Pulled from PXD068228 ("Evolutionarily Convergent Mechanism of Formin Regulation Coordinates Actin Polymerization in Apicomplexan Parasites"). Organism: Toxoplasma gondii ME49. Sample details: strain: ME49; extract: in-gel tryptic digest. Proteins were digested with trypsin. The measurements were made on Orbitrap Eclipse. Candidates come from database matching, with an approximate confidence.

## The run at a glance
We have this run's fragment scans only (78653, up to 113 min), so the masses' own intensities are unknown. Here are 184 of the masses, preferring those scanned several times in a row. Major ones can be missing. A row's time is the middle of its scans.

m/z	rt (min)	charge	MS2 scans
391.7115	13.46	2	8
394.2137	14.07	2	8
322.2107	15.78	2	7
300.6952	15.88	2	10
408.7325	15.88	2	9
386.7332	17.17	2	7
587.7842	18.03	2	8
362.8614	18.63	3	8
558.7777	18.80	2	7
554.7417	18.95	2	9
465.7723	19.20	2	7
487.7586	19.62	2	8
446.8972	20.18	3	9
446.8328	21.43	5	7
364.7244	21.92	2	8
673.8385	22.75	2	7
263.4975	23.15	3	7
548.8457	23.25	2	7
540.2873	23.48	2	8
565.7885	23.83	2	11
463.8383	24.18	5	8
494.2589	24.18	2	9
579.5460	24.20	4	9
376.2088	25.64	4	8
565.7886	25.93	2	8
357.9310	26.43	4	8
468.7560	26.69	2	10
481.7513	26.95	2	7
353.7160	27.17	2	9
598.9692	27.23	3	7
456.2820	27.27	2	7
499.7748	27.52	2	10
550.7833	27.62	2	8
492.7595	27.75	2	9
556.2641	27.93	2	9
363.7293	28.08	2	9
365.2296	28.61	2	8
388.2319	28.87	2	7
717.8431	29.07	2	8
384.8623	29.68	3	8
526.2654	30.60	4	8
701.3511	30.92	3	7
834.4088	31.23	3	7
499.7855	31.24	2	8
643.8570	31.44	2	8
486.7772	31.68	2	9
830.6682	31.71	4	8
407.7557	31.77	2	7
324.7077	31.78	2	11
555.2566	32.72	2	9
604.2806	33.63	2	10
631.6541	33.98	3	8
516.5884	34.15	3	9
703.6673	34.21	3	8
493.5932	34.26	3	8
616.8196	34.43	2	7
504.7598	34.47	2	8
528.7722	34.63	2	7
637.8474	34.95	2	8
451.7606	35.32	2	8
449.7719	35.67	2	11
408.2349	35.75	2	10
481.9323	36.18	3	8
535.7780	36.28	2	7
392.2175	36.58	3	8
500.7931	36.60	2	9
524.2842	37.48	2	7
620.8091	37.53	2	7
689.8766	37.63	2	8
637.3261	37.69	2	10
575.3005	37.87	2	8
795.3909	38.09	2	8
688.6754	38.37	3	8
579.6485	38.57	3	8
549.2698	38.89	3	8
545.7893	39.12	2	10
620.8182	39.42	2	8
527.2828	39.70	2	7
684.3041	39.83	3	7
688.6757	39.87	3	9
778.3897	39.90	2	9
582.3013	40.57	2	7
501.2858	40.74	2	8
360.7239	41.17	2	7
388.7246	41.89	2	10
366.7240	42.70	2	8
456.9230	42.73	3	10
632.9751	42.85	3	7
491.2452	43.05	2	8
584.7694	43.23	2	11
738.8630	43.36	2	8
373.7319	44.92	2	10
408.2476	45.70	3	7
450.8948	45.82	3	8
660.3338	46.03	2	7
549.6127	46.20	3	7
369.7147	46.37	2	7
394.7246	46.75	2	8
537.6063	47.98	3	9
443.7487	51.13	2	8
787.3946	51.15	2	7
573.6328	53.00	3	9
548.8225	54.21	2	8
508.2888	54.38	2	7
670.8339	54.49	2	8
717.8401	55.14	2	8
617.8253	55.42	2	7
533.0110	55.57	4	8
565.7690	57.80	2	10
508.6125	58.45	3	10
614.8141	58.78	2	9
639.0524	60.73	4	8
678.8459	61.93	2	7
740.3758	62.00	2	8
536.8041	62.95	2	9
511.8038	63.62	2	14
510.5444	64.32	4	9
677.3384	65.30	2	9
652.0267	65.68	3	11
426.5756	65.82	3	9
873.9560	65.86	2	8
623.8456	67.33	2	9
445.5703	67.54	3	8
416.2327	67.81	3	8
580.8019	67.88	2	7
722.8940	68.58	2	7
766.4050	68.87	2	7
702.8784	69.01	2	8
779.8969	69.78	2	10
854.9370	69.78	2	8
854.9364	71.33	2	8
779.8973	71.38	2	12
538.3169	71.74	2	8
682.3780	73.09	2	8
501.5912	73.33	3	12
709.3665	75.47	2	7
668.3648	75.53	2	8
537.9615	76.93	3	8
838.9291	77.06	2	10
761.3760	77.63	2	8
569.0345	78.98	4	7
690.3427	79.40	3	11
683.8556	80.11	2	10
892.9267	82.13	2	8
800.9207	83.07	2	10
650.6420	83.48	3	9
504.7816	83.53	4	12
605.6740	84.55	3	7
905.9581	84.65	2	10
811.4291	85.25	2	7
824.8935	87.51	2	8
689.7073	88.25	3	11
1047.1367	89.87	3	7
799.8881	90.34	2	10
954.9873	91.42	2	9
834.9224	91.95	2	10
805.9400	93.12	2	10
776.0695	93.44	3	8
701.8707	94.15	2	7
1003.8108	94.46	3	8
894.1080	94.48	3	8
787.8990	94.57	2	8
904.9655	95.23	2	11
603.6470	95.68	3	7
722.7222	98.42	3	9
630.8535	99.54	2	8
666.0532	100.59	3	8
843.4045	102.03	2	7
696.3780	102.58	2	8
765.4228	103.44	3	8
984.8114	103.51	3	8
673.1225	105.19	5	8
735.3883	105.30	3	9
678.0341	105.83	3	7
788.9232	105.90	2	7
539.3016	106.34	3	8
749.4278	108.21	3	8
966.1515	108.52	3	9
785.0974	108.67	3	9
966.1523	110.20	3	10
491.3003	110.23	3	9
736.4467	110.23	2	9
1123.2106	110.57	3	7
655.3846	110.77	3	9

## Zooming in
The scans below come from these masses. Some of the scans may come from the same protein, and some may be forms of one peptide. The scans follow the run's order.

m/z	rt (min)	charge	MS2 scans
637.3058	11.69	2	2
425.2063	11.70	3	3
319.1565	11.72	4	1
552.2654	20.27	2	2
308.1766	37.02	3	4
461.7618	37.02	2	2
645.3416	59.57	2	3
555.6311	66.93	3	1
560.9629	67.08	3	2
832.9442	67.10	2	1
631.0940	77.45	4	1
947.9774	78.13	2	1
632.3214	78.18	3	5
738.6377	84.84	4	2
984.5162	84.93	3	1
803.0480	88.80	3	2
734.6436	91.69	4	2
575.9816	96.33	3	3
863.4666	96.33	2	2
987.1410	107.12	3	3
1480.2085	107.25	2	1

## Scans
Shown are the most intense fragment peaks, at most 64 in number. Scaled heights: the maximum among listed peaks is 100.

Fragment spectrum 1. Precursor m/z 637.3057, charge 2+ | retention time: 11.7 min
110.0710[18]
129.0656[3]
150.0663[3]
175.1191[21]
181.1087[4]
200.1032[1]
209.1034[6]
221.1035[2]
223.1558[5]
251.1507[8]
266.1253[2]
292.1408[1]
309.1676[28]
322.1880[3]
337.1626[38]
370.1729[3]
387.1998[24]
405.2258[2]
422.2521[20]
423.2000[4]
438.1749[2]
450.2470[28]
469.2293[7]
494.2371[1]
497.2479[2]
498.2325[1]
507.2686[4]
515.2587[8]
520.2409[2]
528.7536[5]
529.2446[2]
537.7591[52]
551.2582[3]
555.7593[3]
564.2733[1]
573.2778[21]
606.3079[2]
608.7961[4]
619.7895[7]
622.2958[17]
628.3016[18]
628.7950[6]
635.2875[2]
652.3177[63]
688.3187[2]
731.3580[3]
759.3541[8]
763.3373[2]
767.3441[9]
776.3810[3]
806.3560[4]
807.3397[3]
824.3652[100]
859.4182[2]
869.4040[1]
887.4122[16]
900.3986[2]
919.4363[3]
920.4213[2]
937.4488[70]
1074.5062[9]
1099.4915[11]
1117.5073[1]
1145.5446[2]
Suggested sequence: GAAHLGDHQPDR
Certainty: almost certain
Fragment ions: 175.1191 = y1 | 387.1998 = y3 | 515.2587 = y4 | 652.3177 = y5 | 767.3441 = y6 | 824.3652 = y7 | 937.4488 = y8 | 469.2293 = y8(2+) | 1074.5062 = y9 | 537.7591 = y9(2+) | 1145.5446 = y10 | 573.2778 = y10(2+) | 608.7961 = y11(2+) | 129.0656 = b2 | 200.1032 = b3 | 337.1626 = b4 | 450.2470 = b5 | 507.2686 = b6 | 622.2958 = b7 | 759.3541 = b8 | 887.4122 = b9 | 1099.4915 = b11 | 370.1729 = y3-NH3 | 497.2479 = y4-H2O | 498.2325 = y4-NH3 | 635.2875 = y5-NH3 | 806.3560 = y7-H2O | 807.3397 = y7-NH3 | 919.4363 = y8-H2O | 920.4213 = y8-NH3 | 528.7536 = y9-H2O(2+) | 529.2446 = y9-NH3(2+) | 564.2733 = y10-H2O(2+) | 869.4040 = b9-H2O | 309.1676 = a4 | 422.2521 = a5 | 731.3580 = a8 | 859.4182 = a9 | 628.3016 = parent-H2O(2+) | 628.7950 = parent-NH3(2+) | 181.1087 = internal-AH-CO | 209.1034 = internal-AH | 223.1558 = internal-HL-CO | 251.1507 = internal-HL | 266.1253 = internal-HQ | 322.1880 = internal-AHL | 423.2000 = internal-HLGD | 438.1749 = internal-GDHQ | 110.0710 = immonium H

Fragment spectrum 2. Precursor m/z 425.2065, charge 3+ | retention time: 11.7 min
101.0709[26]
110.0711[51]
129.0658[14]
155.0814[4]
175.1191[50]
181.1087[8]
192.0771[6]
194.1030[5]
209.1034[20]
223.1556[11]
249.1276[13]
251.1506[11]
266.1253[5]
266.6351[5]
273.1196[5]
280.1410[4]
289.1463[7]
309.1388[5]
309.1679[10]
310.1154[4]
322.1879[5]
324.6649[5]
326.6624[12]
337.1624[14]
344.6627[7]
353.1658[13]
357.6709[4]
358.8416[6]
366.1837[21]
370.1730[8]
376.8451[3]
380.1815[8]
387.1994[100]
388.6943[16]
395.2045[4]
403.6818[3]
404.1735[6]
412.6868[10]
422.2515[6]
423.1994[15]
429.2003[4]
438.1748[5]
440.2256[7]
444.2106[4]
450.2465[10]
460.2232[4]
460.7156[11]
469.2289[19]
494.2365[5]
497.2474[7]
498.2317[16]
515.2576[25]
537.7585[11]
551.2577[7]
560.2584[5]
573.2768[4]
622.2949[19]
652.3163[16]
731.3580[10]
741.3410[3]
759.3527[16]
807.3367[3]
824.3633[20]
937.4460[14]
The same neutral mass as scan 1, at another charge and at about the same time. Recurring here: scan 1's y3, y4, y5, y7, y8, y8(2+), y9(2+) and y10(2+).
Suggested sequence: GAAHLGDHQPDR
Certainty: almost certain
Fragment ions: 175.1191 = y1 | 387.1994 = y3 | 194.1030 = y3(2+) | 515.2576 = y4 | 652.3163 = y5 | 326.6624 = y5(2+) | 824.3633 = y7 | 412.6868 = y7(2+) | 937.4460 = y8 | 469.2289 = y8(2+) | 537.7585 = y9(2+) | 358.8416 = y9(3+) | 573.2768 = y10(2+) | 129.0658 = b2 | 337.1624 = b4 | 450.2465 = b5 | 622.2949 = b7 | 759.3527 = b8 | 380.1815 = b8(2+) | 444.2106 = b9(2+) | 273.1196 = y2-NH3 | 370.1730 = y3-NH3 | 497.2474 = y4-H2O | 498.2317 = y4-NH3 | 249.1276 = y4-H2O(2+) | 807.3367 = y7-NH3 | 403.6818 = y7-H2O(2+) | 404.1735 = y7-NH3(2+) | 460.2232 = y8-H2O(2+) | 460.7156 = y8-NH3(2+) | 741.3410 = b8-H2O | 101.0709 = a2 | 309.1679 = a4 | 422.2515 = a5 | 731.3580 = a8 | 181.1087 = internal-AH-CO | 209.1034 = internal-AH | 223.1556 = internal-HL-CO | 251.1506 = internal-HL | 266.1253 = internal-HQ | 280.1410 = internal-AAH | 310.1154 = internal-GDH | 322.1879 = internal-AHL | 423.1994 = internal-HLGD | 438.1748 = internal-GDHQ | 110.0711 = immonium H

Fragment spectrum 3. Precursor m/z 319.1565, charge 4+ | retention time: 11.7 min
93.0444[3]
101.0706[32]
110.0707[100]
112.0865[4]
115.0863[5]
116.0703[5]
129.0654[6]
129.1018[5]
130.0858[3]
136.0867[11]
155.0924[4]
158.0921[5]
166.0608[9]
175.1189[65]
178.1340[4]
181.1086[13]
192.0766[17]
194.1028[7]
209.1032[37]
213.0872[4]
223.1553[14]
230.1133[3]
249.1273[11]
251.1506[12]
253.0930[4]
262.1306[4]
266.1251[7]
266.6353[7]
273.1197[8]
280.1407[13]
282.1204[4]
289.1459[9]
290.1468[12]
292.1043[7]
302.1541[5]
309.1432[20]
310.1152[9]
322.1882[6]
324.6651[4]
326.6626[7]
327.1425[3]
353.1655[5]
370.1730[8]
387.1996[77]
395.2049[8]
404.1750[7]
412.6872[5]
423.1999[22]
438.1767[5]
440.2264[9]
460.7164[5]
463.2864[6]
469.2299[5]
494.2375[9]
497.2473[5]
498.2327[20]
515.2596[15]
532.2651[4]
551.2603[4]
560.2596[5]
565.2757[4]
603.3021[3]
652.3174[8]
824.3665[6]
The same neutral mass as scan 1, at another charge and at about the same time. Recurring here: scan 1's b2, y1, y3, y4, y5, y7 and y8(2+).
Suggested sequence: GAAHLGDHQPDR
Certainty: almost certain
Fragment ions: 175.1189 = y1 | 290.1468 = y2 | 387.1996 = y3 | 194.1028 = y3(2+) | 515.2596 = y4 | 652.3174 = y5 | 326.6626 = y5(2+) | 824.3665 = y7 | 412.6872 = y7(2+) | 469.2299 = y8(2+) | 129.0654 = b2 | 158.0921 = y1-NH3 | 273.1197 = y2-NH3 | 370.1730 = y3-NH3 | 497.2473 = y4-H2O | 498.2327 = y4-NH3 | 249.1273 = y4-H2O(2+) | 404.1750 = y7-NH3(2+) | 460.7164 = y8-NH3(2+) | 101.0706 = a2 | 181.1086 = internal-AH-CO | 209.1032 = internal-AH | 213.0872 = internal-PD | 223.1553 = internal-HL-CO | 251.1506 = internal-HL | 253.0930 = internal-DH | 266.1251 = internal-HQ | 280.1407 = internal-AAH | 310.1152 = internal-GDH | 322.1882 = internal-AHL | 423.1999 = internal-HLGD | 438.1767 = internal-GDHQ | 110.0707 = immonium H | 112.0865 = immonium R-NH3

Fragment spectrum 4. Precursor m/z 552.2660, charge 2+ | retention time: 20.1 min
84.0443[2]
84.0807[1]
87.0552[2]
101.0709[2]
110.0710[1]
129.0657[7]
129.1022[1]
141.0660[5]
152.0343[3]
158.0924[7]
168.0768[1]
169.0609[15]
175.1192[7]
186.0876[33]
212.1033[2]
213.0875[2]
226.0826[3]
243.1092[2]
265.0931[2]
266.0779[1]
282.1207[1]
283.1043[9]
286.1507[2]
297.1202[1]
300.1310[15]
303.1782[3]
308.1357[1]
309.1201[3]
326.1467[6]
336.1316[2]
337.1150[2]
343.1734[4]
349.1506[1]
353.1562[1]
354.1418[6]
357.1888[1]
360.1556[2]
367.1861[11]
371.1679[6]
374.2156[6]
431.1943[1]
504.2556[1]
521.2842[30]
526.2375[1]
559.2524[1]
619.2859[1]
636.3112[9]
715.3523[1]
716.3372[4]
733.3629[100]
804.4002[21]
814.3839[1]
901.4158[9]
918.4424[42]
Suggested sequence: GQNAPDFAQR
Certainty: almost certain
Fragment ions: 175.1192 = y1 | 303.1782 = y2 | 374.2156 = y3 | 521.2842 = y4 | 636.3112 = y5 | 733.3629 = y6 | 367.1861 = y6(2+) | 804.4002 = y7 | 918.4424 = y8 | 186.0876 = b2 | 300.1310 = b3 | 371.1679 = b4 | 286.1507 = y2-NH3 | 357.1888 = y3-NH3 | 504.2556 = y4-NH3 | 619.2859 = y5-NH3 | 715.3523 = y6-H2O | 716.3372 = y6-NH3 | 901.4158 = y8-NH3 | 168.0768 = b2-H2O | 169.0609 = b2-NH3 | 282.1207 = b3-H2O | 283.1043 = b3-NH3 | 353.1562 = b4-H2O | 354.1418 = b4-NH3 | 158.0924 = a2 | 343.1734 = a4 | 213.0875 = internal-PD | 243.1092 = internal-QN | 360.1556 = internal-PDF | 431.1943 = internal-APDF | 559.2524 = internal-PDFAQ | 84.0443 = immonium Q-NH3 | 87.0552 = immonium N | 101.0709 = immonium Q

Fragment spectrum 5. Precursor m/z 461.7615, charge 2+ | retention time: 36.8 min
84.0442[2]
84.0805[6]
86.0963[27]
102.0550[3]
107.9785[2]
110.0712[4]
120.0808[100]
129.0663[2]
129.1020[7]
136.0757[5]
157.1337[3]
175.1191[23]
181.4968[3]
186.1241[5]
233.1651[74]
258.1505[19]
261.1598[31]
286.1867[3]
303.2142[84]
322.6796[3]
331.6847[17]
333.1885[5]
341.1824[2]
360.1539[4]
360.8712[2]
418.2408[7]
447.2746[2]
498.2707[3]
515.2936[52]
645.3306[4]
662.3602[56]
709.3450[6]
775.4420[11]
Suggested sequence: FLFPDKR
Certainty: almost certain
Fragment ions: 175.1191 = y1 | 303.2142 = y2 | 418.2408 = y3 | 515.2936 = y4 | 258.1505 = y4(2+) | 662.3602 = y5 | 331.6847 = y5(2+) | 775.4420 = y6 | 261.1598 = b2 | 286.1867 = y2-NH3 | 498.2707 = y4-NH3 | 645.3306 = y5-NH3 | 322.6796 = y5-H2O(2+) | 233.1651 = a2 | 341.1824 = internal-PDK | 360.1539 = internal-FPD | 84.0805 = immonium K-NH3 | 86.0963 = immonium L/I | 120.0808 = immonium F

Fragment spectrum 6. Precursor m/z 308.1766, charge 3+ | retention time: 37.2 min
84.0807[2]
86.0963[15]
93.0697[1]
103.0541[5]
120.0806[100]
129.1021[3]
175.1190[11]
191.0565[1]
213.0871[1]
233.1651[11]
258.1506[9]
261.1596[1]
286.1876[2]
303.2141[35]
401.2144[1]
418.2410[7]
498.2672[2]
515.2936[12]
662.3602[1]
Same neutral mass as scan 5, at another charge and at about the same time. Recurring here: scan 5's b2, y1, y2, y3, y4, y4(2+) and y5.
Suggested sequence: FLFPDKR
Certainty: almost certain
Fragment ions: 175.1190 = y1 | 303.2141 = y2 | 418.2410 = y3 | 515.2936 = y4 | 258.1506 = y4(2+) | 662.3602 = y5 | 261.1596 = b2 | 286.1876 = y2-NH3 | 401.2144 = y3-NH3 | 498.2672 = y4-NH3 | 233.1651 = a2 | 213.0871 = internal-PD | 84.0807 = immonium K-NH3 | 86.0963 = immonium L/I | 120.0806 = immonium F

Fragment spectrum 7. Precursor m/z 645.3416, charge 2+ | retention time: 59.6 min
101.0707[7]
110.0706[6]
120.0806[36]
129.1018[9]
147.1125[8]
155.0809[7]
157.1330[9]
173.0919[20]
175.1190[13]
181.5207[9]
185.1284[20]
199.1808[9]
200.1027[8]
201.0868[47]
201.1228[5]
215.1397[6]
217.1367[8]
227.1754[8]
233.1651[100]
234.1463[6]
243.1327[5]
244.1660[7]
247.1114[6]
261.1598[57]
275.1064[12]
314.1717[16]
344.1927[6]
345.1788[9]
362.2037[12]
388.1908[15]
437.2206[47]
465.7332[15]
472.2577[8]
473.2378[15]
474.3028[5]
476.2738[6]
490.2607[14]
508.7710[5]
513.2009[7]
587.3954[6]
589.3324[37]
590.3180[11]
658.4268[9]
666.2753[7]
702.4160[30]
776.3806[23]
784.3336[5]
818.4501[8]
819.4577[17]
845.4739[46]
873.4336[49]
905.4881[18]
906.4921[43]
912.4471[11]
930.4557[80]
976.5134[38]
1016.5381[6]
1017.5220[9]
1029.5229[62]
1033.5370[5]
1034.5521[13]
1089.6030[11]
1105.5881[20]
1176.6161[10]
Suggested sequence: FIVGPGENDLTK
Certainty: almost certain
Fragment ions: 147.1125 = y1 | 476.2738 = y4 | 590.3180 = y5 | 776.3806 = y7 | 873.4336 = y8 | 437.2206 = y8(2+) | 930.4557 = y9 | 465.7332 = y9(2+) | 1029.5229 = y10 | 261.1598 = b2 | 129.1018 = y1-H2O | 912.4471 = y9-H2O | 233.1651 = a2 | 155.0809 = internal-GP | 215.1397 = internal-LT | 120.0806 = immonium F

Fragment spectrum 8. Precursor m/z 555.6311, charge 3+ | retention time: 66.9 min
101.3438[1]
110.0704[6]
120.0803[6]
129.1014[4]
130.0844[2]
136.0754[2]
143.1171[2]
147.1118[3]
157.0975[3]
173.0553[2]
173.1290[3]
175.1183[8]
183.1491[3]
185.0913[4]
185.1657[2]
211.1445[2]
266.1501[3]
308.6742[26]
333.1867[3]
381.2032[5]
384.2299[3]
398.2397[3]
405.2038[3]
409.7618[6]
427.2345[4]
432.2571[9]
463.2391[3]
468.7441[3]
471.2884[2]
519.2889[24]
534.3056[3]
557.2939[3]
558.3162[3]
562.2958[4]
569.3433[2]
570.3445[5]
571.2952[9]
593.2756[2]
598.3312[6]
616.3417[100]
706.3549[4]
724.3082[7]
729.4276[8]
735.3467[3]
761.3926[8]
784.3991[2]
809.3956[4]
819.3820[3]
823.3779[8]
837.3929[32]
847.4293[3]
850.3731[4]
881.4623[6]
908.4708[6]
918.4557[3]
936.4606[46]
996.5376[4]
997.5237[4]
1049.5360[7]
Suggested sequence: LPDHVSGMVLPSVSAR
Certainty: almost certain
Fragment ions: 175.1183 = y1 | 333.1867 = y3 | 432.2571 = y4 | 519.2889 = y5 | 616.3417 = y6 | 308.6742 = y6(2+) | 729.4276 = y7 | 211.1445 = b2 | 562.2958 = b5 | 706.3549 = b7 | 837.3929 = b8 | 936.4606 = b9 | 1049.5360 = b10 | 598.3312 = y6-H2O | 819.3820 = b8-H2O | 918.4557 = b9-H2O | 183.1491 = a2 | 534.3056 = a5 | 809.3956 = a8 | 908.4708 = a9 | 157.0975 = internal-PS-CO | 185.0913 = internal-PS | 110.0704 = immonium H

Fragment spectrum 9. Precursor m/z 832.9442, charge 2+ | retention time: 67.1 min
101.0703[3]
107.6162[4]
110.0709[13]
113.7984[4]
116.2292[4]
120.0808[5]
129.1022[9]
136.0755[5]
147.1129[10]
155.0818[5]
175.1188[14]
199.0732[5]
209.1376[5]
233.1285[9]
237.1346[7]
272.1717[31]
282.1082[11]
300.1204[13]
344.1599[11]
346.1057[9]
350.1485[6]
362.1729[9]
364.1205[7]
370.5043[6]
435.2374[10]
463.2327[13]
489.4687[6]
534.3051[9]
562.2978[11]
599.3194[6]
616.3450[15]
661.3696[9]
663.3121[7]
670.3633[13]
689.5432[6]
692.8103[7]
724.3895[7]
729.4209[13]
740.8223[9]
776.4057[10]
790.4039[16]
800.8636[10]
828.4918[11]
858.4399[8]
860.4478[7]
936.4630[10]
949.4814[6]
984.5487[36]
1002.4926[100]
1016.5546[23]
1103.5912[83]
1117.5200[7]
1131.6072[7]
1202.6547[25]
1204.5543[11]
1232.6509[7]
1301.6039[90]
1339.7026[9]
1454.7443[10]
The same neutral mass as scan 8, at another charge and at about the same time. Recurring here: that scan's b5, b9, y1, y6 and y7.
Suggested sequence: LPDHVSGMVLPSVSAR
Certainty: almost certain
Fragment ions: 175.1188 = y1 | 616.3450 = y6 | 729.4209 = y7 | 828.4918 = y8 | 1016.5546 = y10 | 1103.5912 = y11 | 1202.6547 = y12 | 1339.7026 = y13 | 670.3633 = y13(2+) | 1454.7443 = y14 | 776.4057 = y15(2+) | 463.2327 = b4 | 562.2978 = b5 | 936.4630 = b9 | 599.3194 = y6-NH3 | 435.2374 = a4 | 534.3051 = a5 | 350.1485 = internal-PDH | 110.0709 = immonium H
Apparently also in the isolation window: DTM[+15.9949]PSDPDEFLEPR, 2+, precursor 832.86. Ions: 272.1717 = y2 | 364.1205 = b3 | 661.3696 = y5 | 1002.4926 = y8 | 1117.5200 = y9 | 1204.5543 = y10 | 1301.6039 = y11

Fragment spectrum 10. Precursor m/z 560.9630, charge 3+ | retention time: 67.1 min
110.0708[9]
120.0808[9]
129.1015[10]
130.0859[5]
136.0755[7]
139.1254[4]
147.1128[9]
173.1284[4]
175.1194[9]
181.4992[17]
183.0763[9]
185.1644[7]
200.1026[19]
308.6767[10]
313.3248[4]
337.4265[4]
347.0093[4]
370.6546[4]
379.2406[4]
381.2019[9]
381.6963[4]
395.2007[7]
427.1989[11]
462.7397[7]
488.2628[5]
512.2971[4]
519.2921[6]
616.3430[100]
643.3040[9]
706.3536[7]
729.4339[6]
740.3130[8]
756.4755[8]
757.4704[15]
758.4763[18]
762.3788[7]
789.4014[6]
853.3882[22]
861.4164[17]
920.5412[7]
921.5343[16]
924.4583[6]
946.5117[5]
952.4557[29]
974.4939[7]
Against scan 9, the neutral mass is about 15.99 Da heavier. The peaks in common include scan 9's y1, y6 and y7. Moved by the same mass: scan 9's b9 to 952.4557.
Suggested sequence: LPDHVSGM[+15.9949]VLPSVSAR
Certainty: highly likely
Fragment ions: 175.1194 = y1 | 519.2921 = y5 | 616.3430 = y6 | 308.6767 = y6(2+) | 729.4339 = y7 | 488.2628 = y9(2+) | 706.3536 = b7 | 853.3882 = b8 | 427.1989 = b8(2+) | 952.4557 = b9 | 924.4583 = a9 | 110.0708 = immonium H

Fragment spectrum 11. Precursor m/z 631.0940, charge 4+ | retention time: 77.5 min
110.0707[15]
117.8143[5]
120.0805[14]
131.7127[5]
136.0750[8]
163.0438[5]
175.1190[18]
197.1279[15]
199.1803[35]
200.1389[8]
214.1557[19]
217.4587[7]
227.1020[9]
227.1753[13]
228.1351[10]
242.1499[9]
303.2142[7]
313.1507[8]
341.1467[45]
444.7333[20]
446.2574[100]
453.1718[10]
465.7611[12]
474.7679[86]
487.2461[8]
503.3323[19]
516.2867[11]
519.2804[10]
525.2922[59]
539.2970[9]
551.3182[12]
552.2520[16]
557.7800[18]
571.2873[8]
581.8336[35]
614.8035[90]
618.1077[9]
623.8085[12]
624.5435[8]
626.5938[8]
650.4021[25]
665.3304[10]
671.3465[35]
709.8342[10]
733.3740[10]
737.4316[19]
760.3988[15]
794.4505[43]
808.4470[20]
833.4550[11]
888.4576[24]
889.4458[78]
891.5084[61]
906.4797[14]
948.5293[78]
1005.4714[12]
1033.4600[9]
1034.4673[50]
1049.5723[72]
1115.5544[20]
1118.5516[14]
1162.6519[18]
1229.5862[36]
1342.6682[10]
Suggested sequence: QLIVDHAEPENILTGPGSFSIKR
Certainty: almost certain
Fragment ions: 175.1190 = y1 | 303.2142 = y2 | 503.3323 = y4 | 650.4021 = y5 | 737.4316 = y6 | 794.4505 = y7 | 891.5084 = y8 | 446.2574 = y8(2+) | 948.5293 = y9 | 474.7679 = y9(2+) | 1049.5723 = y10 | 525.2922 = y10(2+) | 1162.6519 = y11 | 581.8336 = y11(2+) | 808.4470 = y15(2+) | 539.2970 = y15(3+) | 242.1499 = b2 | 906.4797 = b8 | 623.8085 = b11(2+) | 200.1389 = y3-NH3(2+) | 465.7611 = y9-H2O(2+) | 516.2867 = y10-H2O(2+) | 551.3182 = b5-H2O | 760.3988 = b7-NH3 | 888.4576 = b8-H2O | 889.4458 = b8-NH3 | 444.7333 = b8-H2O(2+) | 557.7800 = b10-H2O(2+) | 1229.5862 = b11-NH3 | 614.8035 = b11-H2O(2+) | 1342.6682 = b12-NH3 | 671.3465 = b12-H2O(2+) | 214.1557 = a2 | 626.5938 = parent-H2O(4+) | 199.1803 = internal-LI-CO | 227.1020 = internal-EP | 227.1753 = internal-LI | 228.1351 = internal-NI | 313.1507 = internal-TGPG | 341.1467 = internal-PEN | 453.1718 = internal-DHAE | 110.0707 = immonium H | 120.0805 = immonium F

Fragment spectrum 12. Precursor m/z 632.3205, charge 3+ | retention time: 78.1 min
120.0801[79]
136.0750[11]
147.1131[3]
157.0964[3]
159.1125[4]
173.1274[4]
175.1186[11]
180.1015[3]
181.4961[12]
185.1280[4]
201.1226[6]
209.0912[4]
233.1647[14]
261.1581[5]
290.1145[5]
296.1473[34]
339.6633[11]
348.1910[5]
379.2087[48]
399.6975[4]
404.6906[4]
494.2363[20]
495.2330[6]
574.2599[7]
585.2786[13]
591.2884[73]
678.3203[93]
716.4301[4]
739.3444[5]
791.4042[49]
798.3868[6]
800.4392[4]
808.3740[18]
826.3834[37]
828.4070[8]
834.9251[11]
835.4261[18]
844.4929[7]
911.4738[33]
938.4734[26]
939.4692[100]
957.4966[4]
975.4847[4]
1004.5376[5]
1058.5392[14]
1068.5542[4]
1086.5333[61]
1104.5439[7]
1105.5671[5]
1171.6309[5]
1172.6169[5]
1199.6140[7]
Suggested sequence: EPGYRPGSIFLSPDGFR
Certainty: almost certain
Fragment ions: 175.1186 = y1 | 379.2087 = y3 | 494.2363 = y4 | 591.2884 = y5 | 296.1473 = y5(2+) | 678.3203 = y6 | 339.6633 = y6(2+) | 791.4042 = y7 | 938.4734 = y8 | 834.9251 = y15(2+) | 1104.5439 = b10 | 574.2599 = y5-NH3 | 209.0912 = b2-H2O | 585.2786 = b5-H2O | 739.3444 = b7-H2O | 826.3834 = b8-H2O | 939.4692 = b9-H2O | 1086.5333 = b10-H2O | 1199.6140 = b11-H2O | 173.1274 = internal-SI-CO | 201.1226 = internal-SI | 233.1647 = internal-IF-CO | 261.1581 = internal-IF | 348.1910 = internal-SIF | 120.0801 = immonium F | 136.0750 = immonium Y | 835.4261 = y15(2+) isotope

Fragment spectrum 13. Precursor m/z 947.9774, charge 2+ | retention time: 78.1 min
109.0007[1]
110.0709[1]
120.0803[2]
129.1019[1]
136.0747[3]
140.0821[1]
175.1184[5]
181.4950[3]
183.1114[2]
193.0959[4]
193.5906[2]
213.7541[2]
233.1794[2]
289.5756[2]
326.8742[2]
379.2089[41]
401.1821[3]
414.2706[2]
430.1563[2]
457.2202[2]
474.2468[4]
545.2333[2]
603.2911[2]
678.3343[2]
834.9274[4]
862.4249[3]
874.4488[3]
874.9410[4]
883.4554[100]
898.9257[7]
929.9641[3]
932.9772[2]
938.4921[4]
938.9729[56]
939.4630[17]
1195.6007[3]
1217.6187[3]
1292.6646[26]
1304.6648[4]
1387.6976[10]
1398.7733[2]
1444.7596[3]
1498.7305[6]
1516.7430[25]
The same neutral mass as scan 12, at another charge and at about the same time. The peaks in common include scan 12's y1, y3 and y15(2+).
Suggested sequence: EPGYRPGSIFLSPDGFR
Certainty: almost certain
Fragment ions: 175.1184 = y1 | 379.2089 = y3 | 1195.6007 = y11 | 1292.6646 = y12 | 834.9274 = y15(2+) | 883.4554 = y16(2+) | 603.2911 = b5 | 1304.6648 = b12 | 1516.7430 = b14 | 874.4488 = y16-H2O(2+) | 874.9410 = y16-NH3(2+) | 1498.7305 = b14-H2O | 938.9729 = parent-H2O(2+) | 939.4630 = parent-NH3(2+) | 474.2468 = internal-PGYR | 120.0803 = immonium F | 136.0747 = immonium Y

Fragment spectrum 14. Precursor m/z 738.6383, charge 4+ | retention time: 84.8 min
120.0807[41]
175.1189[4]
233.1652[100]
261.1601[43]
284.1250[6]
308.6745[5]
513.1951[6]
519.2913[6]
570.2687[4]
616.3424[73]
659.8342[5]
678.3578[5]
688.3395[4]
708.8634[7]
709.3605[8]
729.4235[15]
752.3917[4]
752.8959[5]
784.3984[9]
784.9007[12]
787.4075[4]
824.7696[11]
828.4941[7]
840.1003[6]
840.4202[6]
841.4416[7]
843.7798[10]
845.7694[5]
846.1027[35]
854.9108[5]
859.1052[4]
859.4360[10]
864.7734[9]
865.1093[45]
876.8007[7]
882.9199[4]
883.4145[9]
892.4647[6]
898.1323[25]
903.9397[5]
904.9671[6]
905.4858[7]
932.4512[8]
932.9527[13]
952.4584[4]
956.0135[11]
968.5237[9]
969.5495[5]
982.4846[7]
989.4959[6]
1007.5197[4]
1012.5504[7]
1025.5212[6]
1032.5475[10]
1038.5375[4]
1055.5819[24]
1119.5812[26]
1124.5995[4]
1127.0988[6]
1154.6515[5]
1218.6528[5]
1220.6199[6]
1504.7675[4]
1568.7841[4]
Compared with scan 10, the neutral mass is about 1270.66 Da heavier. Recurring here: that scan's y1, y5, y6, y6(2+) and y7.
Suggested sequence: FIVGPGENDLTKLPDHVSGM[+15.9949]VLPSVSAR
Certainty: highly likely
Fragment ions: 175.1189 = y1 | 519.2913 = y5 | 616.3424 = y6 | 308.6745 = y6(2+) | 729.4235 = y7 | 828.4941 = y8 | 1032.5475 = y10 | 1119.5812 = y11 | 1218.6528 = y12 | 678.3578 = y13(2+) | 784.3984 = y15(2+) | 845.7694 = y24(3+) | 864.7734 = y25(3+) | 261.1601 = b2 | 1055.5819 = y11-CH4SO | 1154.6515 = y12-CH4SO | 233.1652 = a2 | 284.1250 = internal-PGE | 513.1951 = internal-PGEND | 120.0807 = immonium F | 784.9007 = y15(2+) isotope

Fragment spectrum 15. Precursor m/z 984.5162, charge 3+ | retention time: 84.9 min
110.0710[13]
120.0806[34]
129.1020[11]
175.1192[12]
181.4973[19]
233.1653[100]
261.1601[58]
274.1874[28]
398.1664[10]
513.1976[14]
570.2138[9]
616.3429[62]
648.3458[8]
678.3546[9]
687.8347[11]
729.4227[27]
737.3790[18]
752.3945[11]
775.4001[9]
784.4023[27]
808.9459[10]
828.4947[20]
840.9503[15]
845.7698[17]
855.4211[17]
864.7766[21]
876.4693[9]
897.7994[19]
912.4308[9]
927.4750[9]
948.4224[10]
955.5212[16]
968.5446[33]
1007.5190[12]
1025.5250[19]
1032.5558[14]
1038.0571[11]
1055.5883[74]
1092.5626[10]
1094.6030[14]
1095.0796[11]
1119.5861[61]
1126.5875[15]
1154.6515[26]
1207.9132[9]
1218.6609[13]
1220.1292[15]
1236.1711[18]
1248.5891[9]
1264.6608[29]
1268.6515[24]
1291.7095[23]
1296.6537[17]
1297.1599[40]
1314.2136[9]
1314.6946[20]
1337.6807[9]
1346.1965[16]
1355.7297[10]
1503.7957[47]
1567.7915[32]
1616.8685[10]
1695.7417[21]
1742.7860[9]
Same neutral mass as scan 14, in a different charge state and at about the same time. Shared peaks include that scan's y7, y8, y10, y11, y12, y13(2+), y15(2+) and y25(3+).
Suggested sequence: FIVGPGENDLTKLPDHVSGM[+15.9949]VLPSVSAR
Certainty: almost certain
Fragment ions: 175.1192 = y1 | 616.3429 = y6 | 729.4227 = y7 | 828.4947 = y8 | 1032.5558 = y10 | 1119.5861 = y11 | 1218.6609 = y12 | 1355.7297 = y13 | 678.3546 = y13(2+) | 1567.7915 = y15 | 784.4023 = y15(2+) | 840.9503 = y16(2+) | 955.5212 = y18(2+) | 1126.5875 = y21(2+) | 1296.6537 = y25(2+) | 864.7766 = y25(3+) | 1346.1965 = y26(2+) | 897.7994 = y26(3+) | 261.1601 = b2 | 1055.5883 = y11-CH4SO | 1154.6515 = y12-CH4SO | 1291.7095 = y13-CH4SO | 1503.7957 = y15-CH4SO | 775.4001 = y15-H2O(2+) | 808.9459 = y16-CH4SO(2+) | 1264.6608 = y25-CH4SO(2+) | 233.1653 = a2 | 398.1664 = internal-PGEN | 513.1976 = internal-PGEND | 110.0710 = immonium H | 120.0806 = immonium F | 1297.1599 = y25(2+) isotope

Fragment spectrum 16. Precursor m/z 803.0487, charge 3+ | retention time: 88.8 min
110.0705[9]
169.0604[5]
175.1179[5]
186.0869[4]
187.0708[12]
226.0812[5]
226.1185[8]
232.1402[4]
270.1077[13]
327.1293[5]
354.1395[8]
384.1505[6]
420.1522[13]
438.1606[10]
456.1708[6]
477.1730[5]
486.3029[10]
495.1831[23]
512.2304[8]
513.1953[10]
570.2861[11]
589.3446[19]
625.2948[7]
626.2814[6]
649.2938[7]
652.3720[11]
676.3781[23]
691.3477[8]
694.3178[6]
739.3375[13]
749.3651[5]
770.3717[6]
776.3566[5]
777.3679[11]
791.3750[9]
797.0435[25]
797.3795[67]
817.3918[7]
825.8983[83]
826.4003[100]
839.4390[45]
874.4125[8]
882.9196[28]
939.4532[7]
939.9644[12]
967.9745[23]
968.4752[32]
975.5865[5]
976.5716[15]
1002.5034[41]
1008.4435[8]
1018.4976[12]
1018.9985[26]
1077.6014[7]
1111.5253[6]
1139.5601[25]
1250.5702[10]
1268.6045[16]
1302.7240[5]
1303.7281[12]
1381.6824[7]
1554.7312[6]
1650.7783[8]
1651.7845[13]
Suggested sequence: QGGETGLNPGDIEHYYSPLFGR
Certainty: almost certain
Fragment ions: 175.1179 = y1 | 232.1402 = y2 | 589.3446 = y5 | 676.3781 = y6 | 839.4390 = y7 | 1002.5034 = y8 | 1139.5601 = y9 | 570.2861 = y9(2+) | 1268.6045 = y10 | 1381.6824 = y11 | 691.3477 = y11(2+) | 777.3679 = y13(2+) | 1650.7783 = y14 | 825.8983 = y14(2+) | 882.9196 = y15(2+) | 939.4532 = y16(2+) | 967.9745 = y17(2+) | 1018.4976 = y18(2+) | 1111.5253 = y20(2+) | 186.0869 = b2 | 817.3918 = y14-NH3(2+) | 874.4125 = y15-NH3(2+) | 169.0604 = b2-NH3 | 226.0812 = b3-NH3 | 354.1395 = b4-H2O | 456.1708 = b5-NH3 | 513.1953 = b6-NH3 | 625.2948 = b7-H2O | 626.2814 = b7-NH3 | 739.3375 = b8-H2O | 1008.4435 = b11-H2O | 1250.5702 = b13-H2O | 694.3178 = b14-H2O(2+) | 797.0435 = parent-H2O(3+) | 797.3795 = parent-NH3(3+) | 187.0708 = internal-GE | 270.1077 = internal-PGD | 384.1505 = internal-NPGD | 512.2304 = internal-PGDIE | 649.2938 = internal-PGDIEH | 110.0705 = immonium H | 826.4003 = y14(2+) isotope | 968.4752 = y17(2+) isotope | 1018.9985 = y18(2+) isotope | 1651.7845 = y14 isotope

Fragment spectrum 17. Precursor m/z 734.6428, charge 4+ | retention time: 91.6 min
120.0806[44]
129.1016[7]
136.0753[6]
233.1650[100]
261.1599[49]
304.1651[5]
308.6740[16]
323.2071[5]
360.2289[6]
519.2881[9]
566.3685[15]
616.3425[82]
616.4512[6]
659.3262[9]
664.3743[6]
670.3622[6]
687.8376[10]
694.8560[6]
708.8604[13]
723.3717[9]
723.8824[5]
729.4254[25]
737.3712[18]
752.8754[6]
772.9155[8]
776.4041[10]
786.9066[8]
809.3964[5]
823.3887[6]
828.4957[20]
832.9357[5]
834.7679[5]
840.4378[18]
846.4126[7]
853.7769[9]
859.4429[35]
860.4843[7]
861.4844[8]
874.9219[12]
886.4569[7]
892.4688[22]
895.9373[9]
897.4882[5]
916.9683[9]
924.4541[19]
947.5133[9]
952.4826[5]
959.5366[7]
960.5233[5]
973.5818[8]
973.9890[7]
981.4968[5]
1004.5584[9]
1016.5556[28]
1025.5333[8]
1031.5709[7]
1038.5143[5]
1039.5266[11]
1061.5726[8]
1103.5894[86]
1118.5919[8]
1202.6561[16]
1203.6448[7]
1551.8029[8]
Compared with scan 14, this peptide measures about 15.98 Da lighter. The peaks in common include scan 14's b2, y5, y6, y6(2+), y7 and y8. Moved by the same mass, divided by the ion's charge: scan 14's y10 to 1016.5556, y11 to 1103.5894, y12 to 1202.6561, y13(2+) to 670.3622, y15(2+) to 776.4041.
Suggested sequence: FIVGPGENDLTKLPDHVSGMVLPSVSAR
Certainty: almost certain
Fragment ions: 519.2881 = y5 | 616.3425 = y6 | 308.6740 = y6(2+) | 729.4254 = y7 | 828.4957 = y8 | 959.5366 = y9 | 1016.5556 = y10 | 1103.5894 = y11 | 1202.6561 = y12 | 670.3622 = y13(2+) | 1551.8029 = y15 | 776.4041 = y15(2+) | 832.9357 = y16(2+) | 947.5133 = y18(2+) | 1061.5726 = y20(2+) | 1118.5919 = y21(2+) | 840.4378 = y24(3+) | 859.4429 = y25(3+) | 892.4688 = y26(3+) | 261.1599 = b2 | 360.2289 = b3 | 233.1650 = a2 | 120.0806 = immonium F

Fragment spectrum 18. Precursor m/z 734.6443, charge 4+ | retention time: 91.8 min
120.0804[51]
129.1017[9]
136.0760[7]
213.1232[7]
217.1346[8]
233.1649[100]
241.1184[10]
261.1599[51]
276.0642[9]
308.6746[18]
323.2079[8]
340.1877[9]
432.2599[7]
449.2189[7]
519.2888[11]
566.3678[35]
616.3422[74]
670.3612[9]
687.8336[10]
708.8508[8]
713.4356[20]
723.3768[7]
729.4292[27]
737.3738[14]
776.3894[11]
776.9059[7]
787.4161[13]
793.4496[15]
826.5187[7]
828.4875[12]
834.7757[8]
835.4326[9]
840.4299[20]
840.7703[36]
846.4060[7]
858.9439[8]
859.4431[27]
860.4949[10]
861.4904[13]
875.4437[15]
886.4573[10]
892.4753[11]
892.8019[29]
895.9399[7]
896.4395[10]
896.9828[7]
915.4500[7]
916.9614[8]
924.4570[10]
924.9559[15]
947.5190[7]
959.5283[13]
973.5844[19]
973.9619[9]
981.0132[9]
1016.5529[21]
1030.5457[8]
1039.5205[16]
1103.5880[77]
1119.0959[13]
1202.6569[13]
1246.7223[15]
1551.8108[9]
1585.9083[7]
The same precursor as scan 17 and at about the same time. The peaks in common include that scan's y12, y13(2+), y15, y15(2+), y18(2+), y24(3+), y25(3+) and y26(3+).
Suggested sequence: FIVGPGENDLTKLPDHVSGMVLPSVSAR
Certainty: highly likely
Fragment ions: 432.2599 = y4 | 519.2888 = y5 | 616.3422 = y6 | 308.6746 = y6(2+) | 729.4292 = y7 | 828.4875 = y8 | 959.5283 = y9 | 1016.5529 = y10 | 1103.5880 = y11 | 1202.6569 = y12 | 670.3612 = y13(2+) | 1551.8108 = y15 | 776.3894 = y15(2+) | 896.9828 = y17(2+) | 947.5190 = y18(2+) | 840.4299 = y24(3+) | 859.4431 = y25(3+) | 892.4753 = y26(3+) | 261.1599 = b2 | 835.4326 = b24(3+) | 858.9439 = b16-NH3(2+) | 233.1649 = a2 | 120.0804 = immonium F | 840.7703 = y24(3+) isotope | 892.8019 = y26(3+) isotope

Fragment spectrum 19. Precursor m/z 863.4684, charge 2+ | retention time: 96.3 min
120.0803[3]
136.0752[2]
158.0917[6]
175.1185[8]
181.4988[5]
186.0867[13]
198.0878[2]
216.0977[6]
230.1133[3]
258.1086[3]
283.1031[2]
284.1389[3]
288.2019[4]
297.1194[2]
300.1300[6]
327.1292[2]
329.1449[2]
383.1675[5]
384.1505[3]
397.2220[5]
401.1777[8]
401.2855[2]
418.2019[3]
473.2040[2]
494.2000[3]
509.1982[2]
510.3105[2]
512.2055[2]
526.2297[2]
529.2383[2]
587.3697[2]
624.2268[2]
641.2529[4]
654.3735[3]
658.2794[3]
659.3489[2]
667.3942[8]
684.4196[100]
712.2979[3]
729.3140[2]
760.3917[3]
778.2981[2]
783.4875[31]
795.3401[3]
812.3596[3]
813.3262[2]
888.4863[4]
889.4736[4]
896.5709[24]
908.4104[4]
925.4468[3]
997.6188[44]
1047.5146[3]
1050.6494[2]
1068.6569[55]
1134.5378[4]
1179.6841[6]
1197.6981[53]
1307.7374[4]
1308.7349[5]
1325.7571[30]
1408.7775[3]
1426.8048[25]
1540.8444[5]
Suggested sequence: NANTQEATLVPWLLR
Certainty: almost certain
Fragment ions: 175.1185 = y1 | 288.2019 = y2 | 401.2855 = y3 | 587.3697 = y4 | 684.4196 = y5 | 783.4875 = y6 | 896.5709 = y7 | 997.6188 = y8 | 1068.6569 = y9 | 1197.6981 = y10 | 1325.7571 = y11 | 1426.8048 = y12 | 1540.8444 = y13 | 186.0867 = b2 | 300.1300 = b3 | 401.1777 = b4 | 529.2383 = b5 | 658.2794 = b6 | 729.3140 = b7 | 667.3942 = y5-NH3 | 1050.6494 = y9-H2O | 1179.6841 = y10-H2O | 1307.7374 = y11-H2O | 1308.7349 = y11-NH3 | 654.3735 = y11-H2O(2+) | 283.1031 = b3-NH3 | 383.1675 = b4-H2O | 384.1505 = b4-NH3 | 512.2055 = b5-NH3 | 641.2529 = b6-NH3 | 812.3596 = b8-H2O | 158.0917 = a2 | 198.0878 = internal-NT-H2O | 216.0977 = internal-NT | 230.1133 = internal-TQ | 258.1086 = internal-QE | 284.1389 = internal-PW | 329.1449 = internal-QEA | 397.2220 = internal-PWL | 510.3105 = internal-PWLL
Apparently also in the isolation window: DAQEHANFM[+15.9949]QQQLNDM[+15.9949]KLDHLLLLQAVSSAETQLNER, 5+, precursor 863.02. Ions: 418.2019 = y3 | 659.3489 = y5 | 760.3917 = y6 | 1134.5378 = y10

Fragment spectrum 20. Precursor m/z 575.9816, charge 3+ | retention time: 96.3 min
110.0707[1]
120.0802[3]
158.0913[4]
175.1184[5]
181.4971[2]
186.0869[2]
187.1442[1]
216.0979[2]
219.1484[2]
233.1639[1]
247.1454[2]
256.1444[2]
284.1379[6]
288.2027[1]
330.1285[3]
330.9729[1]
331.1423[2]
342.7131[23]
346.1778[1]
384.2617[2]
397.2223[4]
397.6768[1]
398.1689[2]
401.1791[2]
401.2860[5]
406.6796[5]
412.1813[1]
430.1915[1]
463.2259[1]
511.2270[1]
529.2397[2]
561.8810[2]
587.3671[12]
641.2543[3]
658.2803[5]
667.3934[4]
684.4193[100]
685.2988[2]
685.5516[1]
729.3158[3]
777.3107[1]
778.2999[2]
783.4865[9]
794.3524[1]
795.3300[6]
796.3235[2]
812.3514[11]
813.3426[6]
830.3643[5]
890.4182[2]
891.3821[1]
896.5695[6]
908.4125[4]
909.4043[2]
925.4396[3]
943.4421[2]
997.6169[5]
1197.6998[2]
The same neutral mass as scan 19, in a different charge state and at about the same time. Recurring here: that scan's y2, y3, y4, y5, y6, y7, y8 and y10.
Suggested sequence: NANTQEATLVPWLLR
Certainty: almost certain
Fragment ions: 175.1184 = y1 | 288.2027 = y2 | 401.2860 = y3 | 587.3671 = y4 | 684.4193 = y5 | 342.7131 = y5(2+) | 783.4865 = y6 | 896.5695 = y7 | 997.6169 = y8 | 1197.6998 = y10 | 186.0869 = b2 | 401.1791 = b4 | 529.2397 = b5 | 658.2803 = b6 | 729.3158 = b7 | 830.3643 = b8 | 943.4421 = b9 | 384.2617 = y3-NH3 | 667.3934 = y5-NH3 | 511.2270 = b5-H2O | 641.2543 = b6-NH3 | 812.3514 = b8-H2O | 813.3426 = b8-NH3 | 925.4396 = b9-H2O | 158.0913 = a2 | 216.0979 = internal-NT | 256.1444 = internal-PW-CO | 284.1379 = internal-PW | 397.2223 = internal-PWL | 430.1915 = internal-TQEA

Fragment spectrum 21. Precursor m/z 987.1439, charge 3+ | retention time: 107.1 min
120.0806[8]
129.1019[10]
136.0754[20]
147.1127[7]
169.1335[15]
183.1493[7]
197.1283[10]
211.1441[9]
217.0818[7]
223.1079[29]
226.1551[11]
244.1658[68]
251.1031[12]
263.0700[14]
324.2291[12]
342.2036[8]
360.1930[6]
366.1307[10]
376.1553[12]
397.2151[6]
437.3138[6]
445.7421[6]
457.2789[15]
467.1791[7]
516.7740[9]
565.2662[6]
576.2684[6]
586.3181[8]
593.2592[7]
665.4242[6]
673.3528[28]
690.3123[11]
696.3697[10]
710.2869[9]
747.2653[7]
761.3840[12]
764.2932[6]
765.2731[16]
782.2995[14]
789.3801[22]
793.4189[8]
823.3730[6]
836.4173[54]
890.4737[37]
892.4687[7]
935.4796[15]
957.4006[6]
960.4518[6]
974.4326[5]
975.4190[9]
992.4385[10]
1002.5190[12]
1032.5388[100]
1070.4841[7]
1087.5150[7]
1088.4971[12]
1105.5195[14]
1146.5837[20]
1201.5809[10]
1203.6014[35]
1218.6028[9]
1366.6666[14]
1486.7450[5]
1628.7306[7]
Suggested sequence: SYDTSNNPLLILDM[+15.9949]YGNPVYSEGGVPK
Certainty: almost certain
Fragment ions: 147.1127 = y1 | 244.1658 = y2 | 457.2789 = y5 | 586.3181 = y6 | 673.3528 = y7 | 836.4173 = y8 | 935.4796 = y9 | 1032.5388 = y10 | 516.7740 = y10(2+) | 1146.5837 = y11 | 1203.6014 = y12 | 1366.6666 = y13 | 1628.7306 = y15 | 251.1031 = b2 | 366.1307 = b3 | 467.1791 = b4 | 782.2995 = b7 | 992.4385 = b9 | 1105.5195 = b10 | 1218.6028 = b11 | 129.1019 = y1-H2O | 226.1551 = y2-H2O | 764.2932 = b7-H2O | 765.2731 = b7-NH3 | 974.4326 = b9-H2O | 1087.5150 = b10-H2O | 1088.4971 = b10-NH3 | 1201.5809 = b11-NH3 | 223.1079 = a2 | 169.1335 = internal-PV-CO | 183.1493 = internal-PL-CO | 197.1283 = internal-PV | 211.1441 = internal-PL | 217.0818 = internal-DT | 263.0700 = internal-DM[+15.9949] | 324.2291 = internal-PLL | 342.2036 = internal-ILD | 360.1930 = internal-PVY | 376.1553 = internal-LDM[+15.9949] | 437.3138 = internal-PLLI | 576.2684 = internal-PVYSE | 665.4242 = internal-PLLILD | 136.0754 = immonium Y

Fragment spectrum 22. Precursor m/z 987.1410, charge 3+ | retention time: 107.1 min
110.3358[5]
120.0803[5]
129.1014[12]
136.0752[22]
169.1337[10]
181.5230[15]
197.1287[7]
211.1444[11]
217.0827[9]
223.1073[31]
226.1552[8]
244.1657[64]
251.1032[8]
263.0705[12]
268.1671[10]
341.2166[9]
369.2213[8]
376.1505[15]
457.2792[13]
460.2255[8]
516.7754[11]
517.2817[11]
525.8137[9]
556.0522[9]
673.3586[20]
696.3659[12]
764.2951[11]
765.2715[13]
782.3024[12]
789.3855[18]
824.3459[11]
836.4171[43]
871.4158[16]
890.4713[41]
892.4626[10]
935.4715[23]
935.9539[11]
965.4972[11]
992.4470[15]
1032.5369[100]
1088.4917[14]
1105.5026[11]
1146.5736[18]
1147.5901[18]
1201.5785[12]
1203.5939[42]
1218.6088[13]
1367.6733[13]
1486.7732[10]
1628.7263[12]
The same precursor as scan 21 and at about the same time. Shared peaks include that scan's y7, y8, y9, y10, y10(2+), y11, y12 and y15.
Suggested sequence: SYDTSNNPLLILDM[+15.9949]YGNPVYSEGGVPK
Certainty: almost certain
Fragment ions: 244.1657 = y2 | 457.2792 = y5 | 673.3586 = y7 | 836.4171 = y8 | 935.4715 = y9 | 1032.5369 = y10 | 516.7754 = y10(2+) | 1146.5736 = y11 | 1203.5939 = y12 | 1628.7263 = y15 | 871.4158 = y16(2+) | 251.1032 = b2 | 782.3024 = b7 | 992.4470 = b9 | 1105.5026 = b10 | 1218.6088 = b11 | 129.1014 = y1-H2O | 226.1552 = y2-H2O | 764.2951 = b7-H2O | 765.2715 = b7-NH3 | 1088.4917 = b10-NH3 | 1201.5785 = b11-NH3 | 223.1073 = a2 | 169.1337 = internal-PV-CO | 197.1287 = internal-PV | 211.1444 = internal-PL | 217.0827 = internal-DT | 263.0705 = internal-DM[+15.9949] | 136.0752 = immonium Y | 517.2817 = y10(2+) isotope

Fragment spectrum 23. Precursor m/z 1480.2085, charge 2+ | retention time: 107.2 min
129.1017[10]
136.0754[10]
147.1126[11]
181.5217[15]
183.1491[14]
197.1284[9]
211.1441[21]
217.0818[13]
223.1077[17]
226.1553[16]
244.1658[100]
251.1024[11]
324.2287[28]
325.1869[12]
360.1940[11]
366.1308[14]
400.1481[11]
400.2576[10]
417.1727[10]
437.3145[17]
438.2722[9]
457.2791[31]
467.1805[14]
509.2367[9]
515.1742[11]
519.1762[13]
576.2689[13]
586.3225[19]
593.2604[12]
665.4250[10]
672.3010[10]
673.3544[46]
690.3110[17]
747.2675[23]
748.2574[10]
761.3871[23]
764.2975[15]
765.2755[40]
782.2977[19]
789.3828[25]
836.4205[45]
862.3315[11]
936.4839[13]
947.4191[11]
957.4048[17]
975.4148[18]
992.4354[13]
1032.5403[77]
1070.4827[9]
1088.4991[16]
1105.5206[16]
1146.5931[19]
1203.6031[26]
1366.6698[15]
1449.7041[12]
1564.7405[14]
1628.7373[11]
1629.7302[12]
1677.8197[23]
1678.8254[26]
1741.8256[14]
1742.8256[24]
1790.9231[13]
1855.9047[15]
The same neutral mass as scan 22, at another charge and at about the same time. Recurring here: that scan's y2, y5, y7, y8, y10, y11, y12 and y15.
Suggested sequence: SYDTSNNPLLILDM[+15.9949]YGNPVYSEGGVPK
Certainty: almost certain
Fragment ions: 147.1126 = y1 | 244.1658 = y2 | 400.2576 = y4 | 457.2791 = y5 | 586.3225 = y6 | 673.3544 = y7 | 836.4205 = y8 | 1032.5403 = y10 | 1146.5931 = y11 | 1203.6031 = y12 | 1366.6698 = y13 | 1628.7373 = y15 | 1741.8256 = y16 | 251.1024 = b2 | 366.1308 = b3 | 467.1805 = b4 | 782.2977 = b7 | 992.4354 = b9 | 1105.5206 = b10 | 129.1017 = y1-H2O | 226.1553 = y2-H2O | 1449.7041 = y14-CH4SO | 1564.7405 = y15-CH4SO | 1677.8197 = y16-CH4SO | 765.2755 = b7-NH3 | 862.3315 = b8-NH3 | 975.4148 = b9-NH3 | 1088.4991 = b10-NH3 | 223.1077 = a2 | 183.1491 = internal-PL-CO | 197.1284 = internal-PV | 211.1441 = internal-PL | 217.0818 = internal-DT | 324.2287 = internal-PLL | 325.1869 = internal-NPL | 360.1940 = internal-PVY | 417.1727 = internal-TSNN | 437.3145 = internal-PLLI | 438.2722 = internal-NPLL | 576.2689 = internal-PVYSE | 665.4250 = internal-PLLILD | 136.0754 = immonium Y | 1629.7302 = y15 isotope | 1678.8254 = y16-CH4SO isotope | 1742.8256 = y16 isotope

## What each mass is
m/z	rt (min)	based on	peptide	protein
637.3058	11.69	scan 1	GAAHLGDHQPDR	RON8
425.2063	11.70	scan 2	GAAHLGDHQPDR	RON8
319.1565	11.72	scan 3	GAAHLGDHQPDR	RON8
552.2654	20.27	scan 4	GQNAPDFAQR	RON8
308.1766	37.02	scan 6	FLFPDKR	RON8
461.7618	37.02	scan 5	FLFPDKR	RON8
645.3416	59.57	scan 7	FIVGPGENDLTK	RON8
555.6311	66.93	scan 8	LPDHVSGMVLPSVSAR	RON8
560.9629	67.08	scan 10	LPDHVSGM[+15.9949]VLPSVSAR	RON8
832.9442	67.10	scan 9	LPDHVSGMVLPSVSAR	RON8
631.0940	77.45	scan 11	QLIVDHAEPENILTGPGSFSIKR	RON8
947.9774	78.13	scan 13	EPGYRPGSIFLSPDGFR	RON8
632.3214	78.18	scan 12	EPGYRPGSIFLSPDGFR	RON8
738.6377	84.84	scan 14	FIVGPGENDLTKLPDHVSGM[+15.9949]VLPSVSAR	RON8
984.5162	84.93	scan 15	FIVGPGENDLTKLPDHVSGM[+15.9949]VLPSVSAR	RON8
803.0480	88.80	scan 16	QGGETGLNPGDIEHYYSPLFGR	RON8
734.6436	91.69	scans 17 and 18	FIVGPGENDLTKLPDHVSGMVLPSVSAR	RON8
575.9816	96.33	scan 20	NANTQEATLVPWLLR	RON8
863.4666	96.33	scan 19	NANTQEATLVPWLLR	RON8
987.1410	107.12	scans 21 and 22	SYDTSNNPLLILDM[+15.9949]YGNPVYSEGGVPK	RON8
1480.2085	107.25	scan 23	SYDTSNNPLLILDM[+15.9949]YGNPVYSEGGVPK	RON8

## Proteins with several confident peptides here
- Scans 1, 2, 3, 4, 5, 6, 7, 8, 9, 10, 11, 12, 13, 14, 15, 16, 17, 18, 19, 20, 21, 22 and 23: 11 peptides of Rhoptry neck protein RON8 (RON8, S8F1T4). These scans cover residues 246-268, 277-291, 339-377 and 384-467 of its 2980 residues.